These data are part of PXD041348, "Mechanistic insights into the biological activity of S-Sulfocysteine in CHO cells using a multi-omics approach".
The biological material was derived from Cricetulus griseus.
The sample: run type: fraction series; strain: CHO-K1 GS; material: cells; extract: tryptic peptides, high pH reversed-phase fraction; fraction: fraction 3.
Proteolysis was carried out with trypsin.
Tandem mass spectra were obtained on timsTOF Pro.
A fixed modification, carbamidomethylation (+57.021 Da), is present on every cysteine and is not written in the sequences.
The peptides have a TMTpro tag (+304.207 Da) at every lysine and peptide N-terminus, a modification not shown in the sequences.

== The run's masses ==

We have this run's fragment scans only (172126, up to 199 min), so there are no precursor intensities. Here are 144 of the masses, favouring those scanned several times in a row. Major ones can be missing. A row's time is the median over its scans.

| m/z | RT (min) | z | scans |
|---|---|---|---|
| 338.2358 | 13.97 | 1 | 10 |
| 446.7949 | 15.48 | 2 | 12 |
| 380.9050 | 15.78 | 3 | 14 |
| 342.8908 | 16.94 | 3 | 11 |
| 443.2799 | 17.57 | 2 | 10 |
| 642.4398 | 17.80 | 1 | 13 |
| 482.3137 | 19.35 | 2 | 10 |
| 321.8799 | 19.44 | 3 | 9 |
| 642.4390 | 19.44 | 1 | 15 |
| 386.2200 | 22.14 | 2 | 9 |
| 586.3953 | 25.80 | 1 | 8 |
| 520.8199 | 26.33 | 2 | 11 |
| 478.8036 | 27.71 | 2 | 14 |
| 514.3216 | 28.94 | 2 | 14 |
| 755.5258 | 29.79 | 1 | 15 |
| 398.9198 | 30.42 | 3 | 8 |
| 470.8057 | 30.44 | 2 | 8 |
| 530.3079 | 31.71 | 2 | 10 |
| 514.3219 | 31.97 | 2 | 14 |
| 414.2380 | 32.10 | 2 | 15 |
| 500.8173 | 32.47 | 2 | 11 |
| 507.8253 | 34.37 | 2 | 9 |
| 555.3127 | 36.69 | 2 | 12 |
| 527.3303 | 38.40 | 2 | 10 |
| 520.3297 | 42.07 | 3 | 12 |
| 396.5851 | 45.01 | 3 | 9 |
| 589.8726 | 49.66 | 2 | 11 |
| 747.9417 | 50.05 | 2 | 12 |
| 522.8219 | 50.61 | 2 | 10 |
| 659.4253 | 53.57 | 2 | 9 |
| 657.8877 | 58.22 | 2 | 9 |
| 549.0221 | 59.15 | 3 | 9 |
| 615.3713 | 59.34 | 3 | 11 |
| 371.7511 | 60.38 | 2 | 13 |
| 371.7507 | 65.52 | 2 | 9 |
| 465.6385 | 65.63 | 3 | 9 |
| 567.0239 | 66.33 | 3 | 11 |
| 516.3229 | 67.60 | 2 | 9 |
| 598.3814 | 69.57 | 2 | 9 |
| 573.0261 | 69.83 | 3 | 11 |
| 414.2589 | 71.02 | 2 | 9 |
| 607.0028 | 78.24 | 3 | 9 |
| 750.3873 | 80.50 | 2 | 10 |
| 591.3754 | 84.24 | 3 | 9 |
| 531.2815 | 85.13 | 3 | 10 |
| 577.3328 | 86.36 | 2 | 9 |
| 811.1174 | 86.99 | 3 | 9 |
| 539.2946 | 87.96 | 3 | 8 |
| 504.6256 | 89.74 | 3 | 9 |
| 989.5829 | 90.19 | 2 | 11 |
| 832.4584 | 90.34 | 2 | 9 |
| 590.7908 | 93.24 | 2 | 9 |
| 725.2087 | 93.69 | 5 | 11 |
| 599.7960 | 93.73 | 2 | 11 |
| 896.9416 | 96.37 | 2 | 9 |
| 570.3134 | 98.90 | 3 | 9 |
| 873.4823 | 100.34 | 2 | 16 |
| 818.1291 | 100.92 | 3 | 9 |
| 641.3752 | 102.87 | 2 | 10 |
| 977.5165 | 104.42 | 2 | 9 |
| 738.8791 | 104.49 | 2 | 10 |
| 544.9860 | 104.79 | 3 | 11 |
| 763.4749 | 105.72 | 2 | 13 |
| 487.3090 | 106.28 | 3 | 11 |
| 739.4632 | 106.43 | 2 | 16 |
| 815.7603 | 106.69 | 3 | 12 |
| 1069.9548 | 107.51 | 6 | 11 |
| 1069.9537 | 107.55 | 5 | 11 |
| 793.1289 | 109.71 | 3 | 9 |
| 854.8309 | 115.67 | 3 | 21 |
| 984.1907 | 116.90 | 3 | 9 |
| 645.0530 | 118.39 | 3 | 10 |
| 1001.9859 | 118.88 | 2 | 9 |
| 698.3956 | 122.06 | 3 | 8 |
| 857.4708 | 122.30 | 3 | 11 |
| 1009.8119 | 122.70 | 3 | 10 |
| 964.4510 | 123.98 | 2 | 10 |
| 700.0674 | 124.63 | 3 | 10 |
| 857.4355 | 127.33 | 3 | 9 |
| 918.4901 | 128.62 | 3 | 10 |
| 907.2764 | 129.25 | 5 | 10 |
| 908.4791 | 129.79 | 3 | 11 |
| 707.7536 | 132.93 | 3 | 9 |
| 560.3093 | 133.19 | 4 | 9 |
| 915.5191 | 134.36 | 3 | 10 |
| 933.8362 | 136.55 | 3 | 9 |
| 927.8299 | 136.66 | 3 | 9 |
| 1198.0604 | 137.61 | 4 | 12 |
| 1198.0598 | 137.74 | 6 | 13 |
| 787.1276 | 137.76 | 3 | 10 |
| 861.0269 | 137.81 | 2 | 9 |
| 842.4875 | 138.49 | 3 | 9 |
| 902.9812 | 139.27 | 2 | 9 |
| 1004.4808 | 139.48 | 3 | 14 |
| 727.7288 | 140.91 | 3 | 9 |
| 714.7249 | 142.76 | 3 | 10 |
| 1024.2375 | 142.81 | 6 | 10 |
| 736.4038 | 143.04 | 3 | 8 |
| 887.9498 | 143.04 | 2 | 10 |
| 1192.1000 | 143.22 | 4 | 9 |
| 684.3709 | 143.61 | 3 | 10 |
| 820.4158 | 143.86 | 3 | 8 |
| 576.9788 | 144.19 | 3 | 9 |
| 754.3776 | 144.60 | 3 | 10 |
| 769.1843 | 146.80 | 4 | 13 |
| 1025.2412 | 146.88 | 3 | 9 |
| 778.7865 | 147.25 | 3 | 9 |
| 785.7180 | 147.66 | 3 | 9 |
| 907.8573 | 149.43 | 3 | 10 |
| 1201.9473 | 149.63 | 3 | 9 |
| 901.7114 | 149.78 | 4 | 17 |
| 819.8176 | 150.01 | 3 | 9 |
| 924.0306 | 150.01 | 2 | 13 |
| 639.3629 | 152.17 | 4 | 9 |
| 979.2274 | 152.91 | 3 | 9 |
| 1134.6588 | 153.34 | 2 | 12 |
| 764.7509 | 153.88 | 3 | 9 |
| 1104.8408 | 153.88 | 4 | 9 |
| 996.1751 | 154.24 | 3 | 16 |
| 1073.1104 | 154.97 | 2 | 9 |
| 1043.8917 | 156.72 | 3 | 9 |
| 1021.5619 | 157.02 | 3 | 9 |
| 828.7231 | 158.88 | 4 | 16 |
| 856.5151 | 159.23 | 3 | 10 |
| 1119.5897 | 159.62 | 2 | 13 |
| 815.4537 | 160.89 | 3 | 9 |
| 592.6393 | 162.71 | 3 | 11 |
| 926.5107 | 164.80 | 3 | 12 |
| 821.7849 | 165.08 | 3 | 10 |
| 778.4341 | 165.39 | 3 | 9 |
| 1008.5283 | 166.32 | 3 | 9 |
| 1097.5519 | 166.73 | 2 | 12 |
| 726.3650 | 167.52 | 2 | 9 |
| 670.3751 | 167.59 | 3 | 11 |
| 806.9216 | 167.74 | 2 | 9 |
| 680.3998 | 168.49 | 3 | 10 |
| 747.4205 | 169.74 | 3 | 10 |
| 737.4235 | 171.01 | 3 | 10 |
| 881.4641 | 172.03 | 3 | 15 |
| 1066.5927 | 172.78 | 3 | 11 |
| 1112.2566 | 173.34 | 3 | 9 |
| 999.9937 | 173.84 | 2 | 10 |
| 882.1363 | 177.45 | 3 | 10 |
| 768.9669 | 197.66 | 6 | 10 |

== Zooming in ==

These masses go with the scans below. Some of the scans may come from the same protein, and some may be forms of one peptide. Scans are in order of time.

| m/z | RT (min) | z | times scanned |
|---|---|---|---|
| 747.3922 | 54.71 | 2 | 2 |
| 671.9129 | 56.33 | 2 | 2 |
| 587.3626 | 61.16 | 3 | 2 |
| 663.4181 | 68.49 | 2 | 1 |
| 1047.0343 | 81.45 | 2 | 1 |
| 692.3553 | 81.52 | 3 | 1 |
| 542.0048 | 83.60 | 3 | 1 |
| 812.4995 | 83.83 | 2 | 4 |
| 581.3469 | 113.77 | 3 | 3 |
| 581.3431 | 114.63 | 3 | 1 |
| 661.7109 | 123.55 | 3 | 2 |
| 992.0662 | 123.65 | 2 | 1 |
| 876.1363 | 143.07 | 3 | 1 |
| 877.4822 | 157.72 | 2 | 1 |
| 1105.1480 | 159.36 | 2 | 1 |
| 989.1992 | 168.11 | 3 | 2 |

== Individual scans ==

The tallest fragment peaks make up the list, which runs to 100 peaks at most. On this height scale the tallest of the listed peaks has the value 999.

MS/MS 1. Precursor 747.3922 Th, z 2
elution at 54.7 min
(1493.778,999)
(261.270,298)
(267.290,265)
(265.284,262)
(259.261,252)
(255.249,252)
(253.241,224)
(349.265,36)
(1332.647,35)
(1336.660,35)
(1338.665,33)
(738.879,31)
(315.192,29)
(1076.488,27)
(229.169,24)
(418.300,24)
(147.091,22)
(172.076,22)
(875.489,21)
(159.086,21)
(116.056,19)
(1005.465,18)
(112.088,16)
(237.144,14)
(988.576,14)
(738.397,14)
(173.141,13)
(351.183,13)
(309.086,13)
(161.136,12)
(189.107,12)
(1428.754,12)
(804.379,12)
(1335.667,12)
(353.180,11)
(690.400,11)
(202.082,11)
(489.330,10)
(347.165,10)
Fragment matches:
- y7, 804.379
- y9, 1005.465
- y10, 1076.488
- b1, 418.300
- b2, 489.330
- b4, 690.400
- b6, 875.489
- b7, 988.576
- p-H2O++, 738.397
- p-NH3++, 738.879
- p, 1493.778
- imm(R-NH3), 112.088
First choice: IASNGQICNGR [more likely than not]
From: Integrin beta (Itgb1, G3HZ55), if the peptide is right

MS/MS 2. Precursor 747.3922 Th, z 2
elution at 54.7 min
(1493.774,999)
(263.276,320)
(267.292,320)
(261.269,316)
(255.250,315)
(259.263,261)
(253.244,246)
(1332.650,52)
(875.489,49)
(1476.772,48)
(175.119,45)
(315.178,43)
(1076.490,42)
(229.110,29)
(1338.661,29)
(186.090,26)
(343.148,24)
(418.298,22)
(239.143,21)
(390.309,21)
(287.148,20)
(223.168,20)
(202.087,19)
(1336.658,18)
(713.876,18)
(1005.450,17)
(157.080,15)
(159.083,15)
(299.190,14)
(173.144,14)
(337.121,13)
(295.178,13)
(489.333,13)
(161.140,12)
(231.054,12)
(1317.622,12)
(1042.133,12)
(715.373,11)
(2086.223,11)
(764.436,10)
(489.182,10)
Fragment matches:
- y1, 175.119
- y9, 1005.450
- y10, 1076.490
- b1, 418.298
- b2, 489.333
- b6, 875.489
- y4-NH3, 489.182
- p, 1493.774
First choice: IASNGQICNGR [more likely than not]
From: Integrin beta (Itgb1, G3HZ55), if the peptide is right

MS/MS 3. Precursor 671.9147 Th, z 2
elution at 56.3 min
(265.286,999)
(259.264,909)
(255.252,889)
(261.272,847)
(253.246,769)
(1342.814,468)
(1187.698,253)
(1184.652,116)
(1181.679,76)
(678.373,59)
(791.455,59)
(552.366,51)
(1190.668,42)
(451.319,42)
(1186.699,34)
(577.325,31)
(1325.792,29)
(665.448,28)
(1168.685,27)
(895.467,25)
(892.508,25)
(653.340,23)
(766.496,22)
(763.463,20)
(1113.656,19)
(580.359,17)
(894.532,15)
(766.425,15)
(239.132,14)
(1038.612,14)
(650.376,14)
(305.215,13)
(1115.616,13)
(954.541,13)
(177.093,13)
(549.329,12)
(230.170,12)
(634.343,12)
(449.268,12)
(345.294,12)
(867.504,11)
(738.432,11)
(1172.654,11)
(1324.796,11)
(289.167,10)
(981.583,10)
Fragment matches:
- y1, 451.319
- y2, 552.366
- y3, 665.448
- y4, 766.496
- y6, 981.583
- b2, 449.268
- b3, 577.325
- b4, 678.373
- b5, 791.455
- b6, 892.508
- a3, 549.329
- a4, 650.376
- a5, 763.463
- p, 1342.814
- intact tag, 305.215
First choice: GSQTITK [highly likely]
From: Integrin beta (Itgb1, G3HZ55)

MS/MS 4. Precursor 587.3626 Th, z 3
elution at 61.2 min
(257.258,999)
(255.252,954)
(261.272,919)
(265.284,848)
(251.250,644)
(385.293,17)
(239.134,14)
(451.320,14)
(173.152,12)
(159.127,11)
Fragment matches:
- y1, 451.320
First choice: KDNETIK [about even]
From: Integrin beta (Itgb1, G3HZ55), if the peptide is right

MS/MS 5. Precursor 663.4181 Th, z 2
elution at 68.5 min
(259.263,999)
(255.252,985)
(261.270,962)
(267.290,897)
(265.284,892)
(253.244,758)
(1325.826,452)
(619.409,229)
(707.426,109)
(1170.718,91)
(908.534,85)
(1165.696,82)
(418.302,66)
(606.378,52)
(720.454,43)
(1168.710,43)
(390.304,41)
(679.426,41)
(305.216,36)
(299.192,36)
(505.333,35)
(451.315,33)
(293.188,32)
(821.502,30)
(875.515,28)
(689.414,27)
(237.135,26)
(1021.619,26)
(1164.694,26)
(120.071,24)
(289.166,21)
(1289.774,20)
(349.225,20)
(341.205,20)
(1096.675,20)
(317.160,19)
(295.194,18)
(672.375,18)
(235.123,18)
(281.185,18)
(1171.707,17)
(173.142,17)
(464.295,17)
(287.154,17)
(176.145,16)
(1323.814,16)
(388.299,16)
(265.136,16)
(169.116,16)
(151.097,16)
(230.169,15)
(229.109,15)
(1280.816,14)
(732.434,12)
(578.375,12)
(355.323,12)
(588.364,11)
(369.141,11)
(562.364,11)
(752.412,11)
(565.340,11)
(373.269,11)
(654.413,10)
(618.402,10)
Fragment matches:
- y1, 451.315
- y3, 619.409
- y4, 720.454
- y5, 821.502
- y6, 908.534
- b1, 418.302
- b2, 505.333
- b3, 606.378
- b4, 707.426
- b6, 875.515
- b3-H2O, 588.364
- b4-H2O, 689.414
- a1, 390.304
- a3, 578.375
- a4, 679.426
- p-H2O++, 654.413
- p, 1325.826
- intact tag, 305.216
First choice: ISTTPAK [about even]
From: Integrin beta (Itgb1, G3HZ55), if the peptide is right

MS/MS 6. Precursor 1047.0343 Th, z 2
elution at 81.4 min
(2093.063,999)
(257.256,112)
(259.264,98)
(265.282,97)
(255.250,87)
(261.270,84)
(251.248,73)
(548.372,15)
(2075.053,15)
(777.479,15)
Fragment matches:
- y2, 548.372
- y5, 777.479
- p, 2093.063
First choice: CECQTYGIAASPK [about even]
From: Integrin beta (Itgb1, G3HZ55), if the peptide is right

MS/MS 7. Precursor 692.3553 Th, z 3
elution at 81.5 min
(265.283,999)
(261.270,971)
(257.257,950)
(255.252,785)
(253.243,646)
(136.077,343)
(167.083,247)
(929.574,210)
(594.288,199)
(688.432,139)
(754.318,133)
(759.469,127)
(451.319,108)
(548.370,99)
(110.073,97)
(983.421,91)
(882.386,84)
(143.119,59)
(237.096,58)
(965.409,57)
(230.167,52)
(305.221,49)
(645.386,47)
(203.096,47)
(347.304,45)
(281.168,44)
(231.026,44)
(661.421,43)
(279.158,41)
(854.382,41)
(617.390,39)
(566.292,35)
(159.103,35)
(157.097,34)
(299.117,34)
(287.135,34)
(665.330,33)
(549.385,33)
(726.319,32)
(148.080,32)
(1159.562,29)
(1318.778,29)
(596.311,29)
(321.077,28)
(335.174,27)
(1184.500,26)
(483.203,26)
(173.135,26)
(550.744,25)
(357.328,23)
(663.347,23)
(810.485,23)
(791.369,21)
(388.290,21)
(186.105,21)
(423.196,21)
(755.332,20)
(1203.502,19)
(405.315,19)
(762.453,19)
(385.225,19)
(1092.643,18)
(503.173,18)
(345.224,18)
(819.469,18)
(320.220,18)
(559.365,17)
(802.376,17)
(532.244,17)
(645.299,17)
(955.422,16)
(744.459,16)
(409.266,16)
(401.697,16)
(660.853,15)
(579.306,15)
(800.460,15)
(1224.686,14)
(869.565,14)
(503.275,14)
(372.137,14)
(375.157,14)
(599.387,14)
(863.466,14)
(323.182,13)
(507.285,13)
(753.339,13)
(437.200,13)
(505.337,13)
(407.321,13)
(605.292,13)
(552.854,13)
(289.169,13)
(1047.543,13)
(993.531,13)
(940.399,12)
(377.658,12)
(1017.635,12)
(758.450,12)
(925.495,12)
Fragment matches:
- y1, 451.319
- y2, 548.370
- y3, 617.390
- y4, 688.432
- y5, 759.469
- y7, 929.574
- y8, 1092.643
- b2, 594.288
- b3, 754.318
- b4, 882.386
- b5, 983.421
- b7, 1203.502
- y3-H2O, 599.387
- b5-H2O, 965.409
- a2, 566.292
- a3, 726.319
- a4, 854.382
- imm(Y), 136.077
First choice: CECQTYGIAAS[-18.0106]PK [highly likely]
From: Integrin beta (Itgb1, G3HZ55)

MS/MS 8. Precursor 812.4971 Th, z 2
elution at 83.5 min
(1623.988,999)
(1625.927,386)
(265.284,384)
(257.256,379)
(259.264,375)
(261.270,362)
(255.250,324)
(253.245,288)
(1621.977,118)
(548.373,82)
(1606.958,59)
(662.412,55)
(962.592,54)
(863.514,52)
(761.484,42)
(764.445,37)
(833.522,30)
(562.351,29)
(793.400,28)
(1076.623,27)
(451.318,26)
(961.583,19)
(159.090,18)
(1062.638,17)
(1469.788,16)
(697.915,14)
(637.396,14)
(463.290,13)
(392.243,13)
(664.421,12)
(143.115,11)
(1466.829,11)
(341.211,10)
Fragment matches:
- y1, 451.318
- y2, 548.373
- y3, 662.412
- y4, 761.484
- y6, 961.583
- y7, 1062.638
- b1, 392.243
- b2, 463.290
- b3, 562.351
- b5, 764.445
- b6, 863.514
- b7, 962.592
- b8, 1076.623
- p, 1623.988
First choice: SAVTTVVNPK [highly likely]
From: Integrin beta (Itgb1, G3HZ55)

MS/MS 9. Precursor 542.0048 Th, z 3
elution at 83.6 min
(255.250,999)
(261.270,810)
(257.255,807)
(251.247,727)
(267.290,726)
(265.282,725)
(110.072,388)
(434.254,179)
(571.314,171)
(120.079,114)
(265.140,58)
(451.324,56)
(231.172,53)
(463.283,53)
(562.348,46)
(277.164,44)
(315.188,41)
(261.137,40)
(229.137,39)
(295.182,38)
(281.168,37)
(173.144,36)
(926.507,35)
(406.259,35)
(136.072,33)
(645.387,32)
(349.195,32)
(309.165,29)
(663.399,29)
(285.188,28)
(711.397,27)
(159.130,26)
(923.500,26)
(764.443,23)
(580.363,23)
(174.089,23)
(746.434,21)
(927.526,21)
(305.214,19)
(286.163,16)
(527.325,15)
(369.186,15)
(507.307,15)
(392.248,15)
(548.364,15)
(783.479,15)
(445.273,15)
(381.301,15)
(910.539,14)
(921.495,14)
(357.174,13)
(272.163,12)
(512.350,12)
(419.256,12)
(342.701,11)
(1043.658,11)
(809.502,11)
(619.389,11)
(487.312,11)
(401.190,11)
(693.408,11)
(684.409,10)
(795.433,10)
The same neutral mass as scan 8, at another charge and at about the same time. Shared peaks include scan 8's b1, b2, b3, b5, y1 and y2.
Fragment matches:
- y1, 451.324
- y2, 548.364
- b1, 392.248
- b2, 463.283
- b3, 562.348
- b4, 663.399
- b5, 764.443
- b2-H2O, 445.273
- b4-H2O, 645.387
- b5-H2O, 746.434
- intact tag, 305.214
First choice: SAVTTVVNPK [highly likely]
From: Integrin beta (Itgb1, G3HZ55)

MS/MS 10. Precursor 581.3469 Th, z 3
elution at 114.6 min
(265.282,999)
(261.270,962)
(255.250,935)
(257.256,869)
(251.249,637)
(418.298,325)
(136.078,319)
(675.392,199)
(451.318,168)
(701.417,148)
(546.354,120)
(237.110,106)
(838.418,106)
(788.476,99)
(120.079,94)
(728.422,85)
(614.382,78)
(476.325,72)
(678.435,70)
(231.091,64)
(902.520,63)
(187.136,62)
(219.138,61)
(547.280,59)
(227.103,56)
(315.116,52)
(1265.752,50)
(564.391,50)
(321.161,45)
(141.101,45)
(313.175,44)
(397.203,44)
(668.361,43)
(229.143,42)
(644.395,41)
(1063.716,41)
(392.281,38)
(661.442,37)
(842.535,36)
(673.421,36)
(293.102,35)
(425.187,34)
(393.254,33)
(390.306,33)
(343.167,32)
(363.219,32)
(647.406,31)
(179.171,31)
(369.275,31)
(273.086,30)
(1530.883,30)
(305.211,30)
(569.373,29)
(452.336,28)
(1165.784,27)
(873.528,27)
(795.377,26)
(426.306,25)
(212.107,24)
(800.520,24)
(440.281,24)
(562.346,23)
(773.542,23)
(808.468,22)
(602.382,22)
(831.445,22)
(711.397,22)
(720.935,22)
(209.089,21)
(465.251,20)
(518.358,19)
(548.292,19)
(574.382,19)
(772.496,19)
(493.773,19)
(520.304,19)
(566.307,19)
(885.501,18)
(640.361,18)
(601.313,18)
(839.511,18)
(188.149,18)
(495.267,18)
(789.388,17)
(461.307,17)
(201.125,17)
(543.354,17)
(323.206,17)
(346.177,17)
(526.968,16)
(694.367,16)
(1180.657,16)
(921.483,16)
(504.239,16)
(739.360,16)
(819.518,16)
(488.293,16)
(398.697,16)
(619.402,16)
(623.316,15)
Fragment matches:
- y1, 451.318
- y2, 614.382
- y3, 728.422
- b1, 418.298
- b3, 644.395
- b4, 701.417
- y3-NH3, 711.397
- a1, 390.306
- a4, 673.421
- imm(Y), 136.078
First choice: LPEGVTINYK [highly likely]
From: Integrin beta (Itgb1, G3HZ55)

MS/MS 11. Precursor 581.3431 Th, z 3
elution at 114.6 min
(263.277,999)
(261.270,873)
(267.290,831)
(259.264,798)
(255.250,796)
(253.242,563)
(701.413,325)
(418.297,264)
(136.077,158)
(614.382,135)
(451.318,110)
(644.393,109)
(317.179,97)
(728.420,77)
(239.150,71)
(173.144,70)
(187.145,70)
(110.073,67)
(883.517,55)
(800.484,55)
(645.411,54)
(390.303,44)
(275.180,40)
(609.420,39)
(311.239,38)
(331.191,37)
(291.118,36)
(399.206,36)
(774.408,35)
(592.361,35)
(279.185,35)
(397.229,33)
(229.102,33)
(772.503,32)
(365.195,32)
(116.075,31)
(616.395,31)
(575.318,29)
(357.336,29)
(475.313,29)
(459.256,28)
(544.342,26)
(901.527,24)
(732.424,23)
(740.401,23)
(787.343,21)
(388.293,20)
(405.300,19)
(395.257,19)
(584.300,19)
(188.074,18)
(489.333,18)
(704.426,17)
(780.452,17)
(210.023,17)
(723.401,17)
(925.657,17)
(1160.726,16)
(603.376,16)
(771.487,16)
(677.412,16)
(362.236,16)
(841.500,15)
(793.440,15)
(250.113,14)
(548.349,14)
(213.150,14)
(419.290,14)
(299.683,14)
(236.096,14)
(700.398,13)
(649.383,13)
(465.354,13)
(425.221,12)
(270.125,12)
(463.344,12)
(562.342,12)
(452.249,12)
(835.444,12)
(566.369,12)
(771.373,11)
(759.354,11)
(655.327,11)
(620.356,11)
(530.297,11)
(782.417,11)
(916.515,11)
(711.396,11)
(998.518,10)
The same precursor as scan 10 and at about the same time. The peaks in common include scan 10's b1, b3, b4, y1, y2 and y3.
Fragment matches:
- y1, 451.318
- y2, 614.382
- y3, 728.420
- y4, 841.500
- b1, 418.297
- b3, 644.393
- b4, 701.413
- b5, 800.484
- b6, 901.527
- y3-NH3, 711.396
- b6-H2O, 883.517
- a1, 390.303
- a3, 616.395
- imm(Y), 136.077
First choice: LPEGVTINYK [highly likely]
From: Integrin beta (Itgb1, G3HZ55)

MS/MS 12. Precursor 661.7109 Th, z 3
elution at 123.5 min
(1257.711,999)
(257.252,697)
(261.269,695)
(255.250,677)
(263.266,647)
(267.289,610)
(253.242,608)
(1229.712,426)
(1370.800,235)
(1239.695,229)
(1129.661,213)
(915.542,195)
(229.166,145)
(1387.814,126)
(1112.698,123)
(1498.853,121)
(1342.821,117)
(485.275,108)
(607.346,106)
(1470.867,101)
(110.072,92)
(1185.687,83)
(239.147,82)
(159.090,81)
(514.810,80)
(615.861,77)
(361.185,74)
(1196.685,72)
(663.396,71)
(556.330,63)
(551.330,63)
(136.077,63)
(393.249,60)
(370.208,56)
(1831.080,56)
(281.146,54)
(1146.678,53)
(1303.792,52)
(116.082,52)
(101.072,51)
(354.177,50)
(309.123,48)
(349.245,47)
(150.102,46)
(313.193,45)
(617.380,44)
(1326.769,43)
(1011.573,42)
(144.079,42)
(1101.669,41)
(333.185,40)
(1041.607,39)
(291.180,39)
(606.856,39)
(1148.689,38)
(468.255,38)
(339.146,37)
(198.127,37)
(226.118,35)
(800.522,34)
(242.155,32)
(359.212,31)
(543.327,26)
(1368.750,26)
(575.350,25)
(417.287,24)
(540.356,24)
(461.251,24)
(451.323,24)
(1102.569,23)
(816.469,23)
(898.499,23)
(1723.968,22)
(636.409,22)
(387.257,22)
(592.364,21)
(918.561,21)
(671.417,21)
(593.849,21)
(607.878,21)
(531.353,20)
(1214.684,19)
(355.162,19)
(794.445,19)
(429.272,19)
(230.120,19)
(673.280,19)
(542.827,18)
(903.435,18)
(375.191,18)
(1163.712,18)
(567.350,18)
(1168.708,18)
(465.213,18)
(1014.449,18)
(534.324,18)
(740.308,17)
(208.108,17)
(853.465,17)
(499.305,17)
Fragment matches:
- y4, 485.275
- b6++, 514.810
- b7, 1129.661
- b8, 1257.711
- b9, 1370.800
- b10, 1498.853
- b12, 1723.968
- y3-H2O, 370.208
- b5-NH3, 898.499
- b6-NH3, 1011.573
- b7-H2O++, 556.330
- b8-H2O, 1239.695
- b12-H2O++, 853.465
- a7, 1101.669
- a10, 1470.867
- internal-QPQ, 354.177
- imm(Q), 101.072
First choice: LRPEDITQIQPQQL [about even]
From: Integrin beta (Itgb1, G3HZ55), if the peptide is right

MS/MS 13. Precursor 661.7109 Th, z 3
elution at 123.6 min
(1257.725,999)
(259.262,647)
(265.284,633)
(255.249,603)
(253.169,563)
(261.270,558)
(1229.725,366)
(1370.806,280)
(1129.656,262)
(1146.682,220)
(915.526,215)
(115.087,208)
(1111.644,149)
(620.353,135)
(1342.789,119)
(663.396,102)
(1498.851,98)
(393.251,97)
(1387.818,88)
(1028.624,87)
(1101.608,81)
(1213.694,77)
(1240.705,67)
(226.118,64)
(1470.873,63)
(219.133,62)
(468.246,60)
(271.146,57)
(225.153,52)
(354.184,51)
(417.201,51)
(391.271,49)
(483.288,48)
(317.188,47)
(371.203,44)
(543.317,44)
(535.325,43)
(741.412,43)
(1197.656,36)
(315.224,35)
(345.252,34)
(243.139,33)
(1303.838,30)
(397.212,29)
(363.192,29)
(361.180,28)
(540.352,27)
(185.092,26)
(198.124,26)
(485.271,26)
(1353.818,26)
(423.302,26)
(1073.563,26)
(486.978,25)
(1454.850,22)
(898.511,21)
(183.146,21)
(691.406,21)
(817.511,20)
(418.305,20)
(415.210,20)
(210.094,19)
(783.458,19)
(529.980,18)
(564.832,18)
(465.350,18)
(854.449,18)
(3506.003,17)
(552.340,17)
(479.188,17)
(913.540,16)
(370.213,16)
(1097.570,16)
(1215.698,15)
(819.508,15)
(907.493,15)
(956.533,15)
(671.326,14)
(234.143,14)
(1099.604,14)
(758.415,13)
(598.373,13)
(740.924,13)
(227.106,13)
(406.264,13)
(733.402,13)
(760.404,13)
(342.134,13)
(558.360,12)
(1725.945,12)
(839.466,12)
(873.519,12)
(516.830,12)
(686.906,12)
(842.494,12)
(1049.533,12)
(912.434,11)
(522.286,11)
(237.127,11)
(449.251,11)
Fragment matches:
- y4, 485.271
- b1, 418.305
- b5, 915.526
- b6, 1028.624
- b7, 1129.656
- b8, 1257.725
- b9, 1370.806
- b10, 1498.851
- y2-NH3, 243.139
- y3-H2O, 370.213
- y4-NH3, 468.246
- b4-NH3, 783.458
- b5-NH3, 898.511
- b5-H2O++, 449.251
- b7-H2O, 1111.644
- b8-NH3, 1240.705
- b8-H2O++, 620.353
- b10-H2O++, 740.924
- b10-NH3++, 741.412
- a8, 1229.725
- a10, 1470.873
- internal-PED, 342.134
First choice: LRPEDITQIQPQQL [almost certain]
From: Integrin beta (Itgb1, G3HZ55)

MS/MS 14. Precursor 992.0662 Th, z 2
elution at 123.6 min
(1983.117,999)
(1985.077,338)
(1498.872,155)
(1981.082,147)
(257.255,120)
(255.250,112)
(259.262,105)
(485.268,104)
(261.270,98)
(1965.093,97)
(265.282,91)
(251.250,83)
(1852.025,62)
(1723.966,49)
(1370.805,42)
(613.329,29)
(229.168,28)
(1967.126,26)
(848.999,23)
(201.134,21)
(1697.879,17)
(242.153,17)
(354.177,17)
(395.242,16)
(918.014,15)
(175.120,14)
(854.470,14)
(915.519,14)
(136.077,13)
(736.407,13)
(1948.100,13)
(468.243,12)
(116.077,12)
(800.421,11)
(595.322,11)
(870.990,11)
The same neutral mass as scan 13, at another charge and at about the same time. Shared peaks include that scan's b5, b9, b10 and y4.
Fragment matches:
- y4, 485.268
- y5, 613.329
- y7, 854.470
- b5, 915.519
- b9, 1370.805
- b10, 1498.872
- b12, 1723.966
- b13, 1852.025
- y4-NH3, 468.243
- b13-NH3++, 918.014
- p, 1983.117
First choice: LRPEDITQIQPQQL [highly likely]
From: Integrin beta (Itgb1, G3HZ55)

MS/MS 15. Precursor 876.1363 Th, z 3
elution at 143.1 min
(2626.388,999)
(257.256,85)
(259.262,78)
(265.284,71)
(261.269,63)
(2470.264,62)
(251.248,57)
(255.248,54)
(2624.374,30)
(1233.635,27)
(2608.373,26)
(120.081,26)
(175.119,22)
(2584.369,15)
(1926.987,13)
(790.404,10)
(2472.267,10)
Fragment matches:
- y1, 175.119
- y13++, 790.404
- b14, 1926.987
- p, 2626.388
- imm(F), 120.081
First choice: NVLSLTDRGEFFNELVGQQR [about even]
From: Integrin beta (Itgb1, G3HZ55), if the peptide is right

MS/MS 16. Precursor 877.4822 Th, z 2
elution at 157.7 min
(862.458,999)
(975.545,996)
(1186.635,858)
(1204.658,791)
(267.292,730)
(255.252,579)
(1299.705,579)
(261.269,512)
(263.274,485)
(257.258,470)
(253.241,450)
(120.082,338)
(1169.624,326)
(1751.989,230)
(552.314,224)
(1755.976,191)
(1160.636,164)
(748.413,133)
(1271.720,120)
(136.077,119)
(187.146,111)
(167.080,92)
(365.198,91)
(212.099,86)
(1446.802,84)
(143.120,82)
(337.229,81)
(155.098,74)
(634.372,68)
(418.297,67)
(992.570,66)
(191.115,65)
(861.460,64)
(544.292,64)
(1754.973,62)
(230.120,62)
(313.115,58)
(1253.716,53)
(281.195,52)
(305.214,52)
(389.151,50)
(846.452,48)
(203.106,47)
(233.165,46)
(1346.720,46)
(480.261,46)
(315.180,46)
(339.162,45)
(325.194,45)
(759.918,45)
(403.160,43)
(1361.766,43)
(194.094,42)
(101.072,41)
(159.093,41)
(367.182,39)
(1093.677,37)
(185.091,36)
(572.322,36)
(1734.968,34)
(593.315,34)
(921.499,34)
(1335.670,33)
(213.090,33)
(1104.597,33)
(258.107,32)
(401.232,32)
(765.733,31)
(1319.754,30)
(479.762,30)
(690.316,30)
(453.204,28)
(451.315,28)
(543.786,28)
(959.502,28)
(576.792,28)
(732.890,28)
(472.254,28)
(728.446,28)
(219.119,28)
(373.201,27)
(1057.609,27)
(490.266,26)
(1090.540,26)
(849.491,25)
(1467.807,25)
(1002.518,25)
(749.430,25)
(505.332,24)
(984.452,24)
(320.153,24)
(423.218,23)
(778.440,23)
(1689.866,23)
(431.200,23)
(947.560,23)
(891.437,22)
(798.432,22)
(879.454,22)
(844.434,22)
Fragment matches:
- b1, 418.297
- b2, 505.332
- b3, 634.372
- b4, 748.413
- b5, 862.458
- b6, 975.545
- b8, 1204.658
- b5-H2O, 844.434
- b8-H2O, 1186.635
- b9-H2O, 1299.705
- b10-H2O, 1446.802
- internal-QTIF, 490.266
- imm(Q), 101.072
- imm(F), 120.082
- intact tag, 305.214
First choice: LSENNIQTIFAVT [highly likely]
From: Integrin beta (Itgb1, G3HZ55)

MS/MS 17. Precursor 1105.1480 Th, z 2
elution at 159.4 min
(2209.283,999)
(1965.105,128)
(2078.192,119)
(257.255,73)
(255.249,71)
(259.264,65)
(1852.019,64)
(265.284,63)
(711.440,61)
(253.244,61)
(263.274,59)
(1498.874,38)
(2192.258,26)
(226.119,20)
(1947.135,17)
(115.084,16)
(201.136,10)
Fragment matches:
- y6, 711.440
- b13, 1852.019
- b14, 1965.105
- b15, 2078.192
- p, 2209.283
First choice: LRPEDITQIQPQQLLL [highly likely]
From: Integrin beta (Itgb1, G3HZ55)

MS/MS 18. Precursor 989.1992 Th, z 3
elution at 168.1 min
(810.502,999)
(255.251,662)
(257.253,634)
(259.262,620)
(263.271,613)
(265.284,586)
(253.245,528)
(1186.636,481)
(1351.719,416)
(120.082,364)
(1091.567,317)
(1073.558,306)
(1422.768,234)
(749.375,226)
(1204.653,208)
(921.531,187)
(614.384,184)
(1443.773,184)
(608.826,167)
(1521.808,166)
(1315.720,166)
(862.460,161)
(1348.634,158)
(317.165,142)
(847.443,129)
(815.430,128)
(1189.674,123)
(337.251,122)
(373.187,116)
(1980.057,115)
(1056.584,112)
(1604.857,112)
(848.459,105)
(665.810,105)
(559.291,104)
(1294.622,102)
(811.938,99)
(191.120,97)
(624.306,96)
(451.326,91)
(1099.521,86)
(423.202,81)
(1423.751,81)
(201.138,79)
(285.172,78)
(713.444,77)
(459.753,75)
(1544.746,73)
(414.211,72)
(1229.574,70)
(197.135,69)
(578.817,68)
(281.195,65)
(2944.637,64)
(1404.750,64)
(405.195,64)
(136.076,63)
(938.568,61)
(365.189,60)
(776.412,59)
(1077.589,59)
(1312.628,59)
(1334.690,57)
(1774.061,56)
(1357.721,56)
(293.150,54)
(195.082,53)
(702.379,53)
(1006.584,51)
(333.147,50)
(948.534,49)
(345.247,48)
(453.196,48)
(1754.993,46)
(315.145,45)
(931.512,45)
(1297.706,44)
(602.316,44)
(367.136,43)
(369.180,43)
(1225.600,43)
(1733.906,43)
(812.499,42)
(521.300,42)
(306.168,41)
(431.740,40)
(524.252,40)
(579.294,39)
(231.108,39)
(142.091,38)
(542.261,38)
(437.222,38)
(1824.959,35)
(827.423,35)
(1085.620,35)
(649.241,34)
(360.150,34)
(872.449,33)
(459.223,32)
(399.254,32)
Fragment matches:
- y1, 451.326
- y2, 614.384
- y3, 713.444
- y4, 810.502
- y5, 938.568
- y6, 1085.620
- b4, 749.375
- b5, 862.460
- b7, 1091.567
- b8, 1204.653
- b9, 1351.719
- b10, 1422.768
- b11, 1521.808
- y5-NH3, 921.531
- b7-H2O, 1073.558
- b8-H2O, 1186.636
- b9-NH3, 1334.690
- b10-H2O, 1404.750
- b12-H2O, 1604.857
- b13-H2O, 1733.906
- internal-FQP, 373.187
- imm(F), 120.082
- imm(Y), 136.076
First choice: SENNIQTIFAVTEEFQPVYK [almost certain]
From: Integrin beta (Itgb1, G3HZ55)

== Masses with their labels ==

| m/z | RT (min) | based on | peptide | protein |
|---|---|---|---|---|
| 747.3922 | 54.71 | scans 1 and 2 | IASNGQICNGR (uncertain) | Itgb1, if the peptide is right |
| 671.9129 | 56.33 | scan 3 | GSQTITK | Itgb1 |
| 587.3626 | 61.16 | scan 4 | KDNETIK (uncertain) | Itgb1, if the peptide is right |
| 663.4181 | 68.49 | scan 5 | ISTTPAK (uncertain) | Itgb1, if the peptide is right |
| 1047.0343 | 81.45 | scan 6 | CECQTYGIAASPK (uncertain) | Itgb1, if the peptide is right |
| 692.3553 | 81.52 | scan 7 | CECQTYGIAAS[-18.0106]PK | Itgb1 |
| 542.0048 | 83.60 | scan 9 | SAVTTVVNPK | Itgb1 |
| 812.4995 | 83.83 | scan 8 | SAVTTVVNPK | Itgb1 |
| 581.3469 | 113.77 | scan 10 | LPEGVTINYK | Itgb1 |
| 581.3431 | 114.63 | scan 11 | LPEGVTINYK | Itgb1 |
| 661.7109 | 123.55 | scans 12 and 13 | LRPEDITQIQPQQL | Itgb1 |
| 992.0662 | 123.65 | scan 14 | LRPEDITQIQPQQL | Itgb1 |
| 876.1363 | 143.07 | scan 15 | NVLSLTDRGEFFNELVGQQR (uncertain) | Itgb1, if the peptide is right |
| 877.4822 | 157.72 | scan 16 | LSENNIQTIFAVT | Itgb1 |
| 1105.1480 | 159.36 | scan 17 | LRPEDITQIQPQQLLL | Itgb1 |
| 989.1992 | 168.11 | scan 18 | SENNIQTIFAVTEEFQPVYK | Itgb1 |

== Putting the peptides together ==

- Scans 3, 7, 8, 9, 10, 11, 13, 14, 16, 17 and 18: 8 peptides of Integrin beta (Itgb1, G3HZ55). These scans cover residues 85-91, 106-121, 326-346, 389-398, 464-476 and 785-794 of its 798 residues. Scans 1, 2, 4, 5, 6, 12 and 15 may belong here too.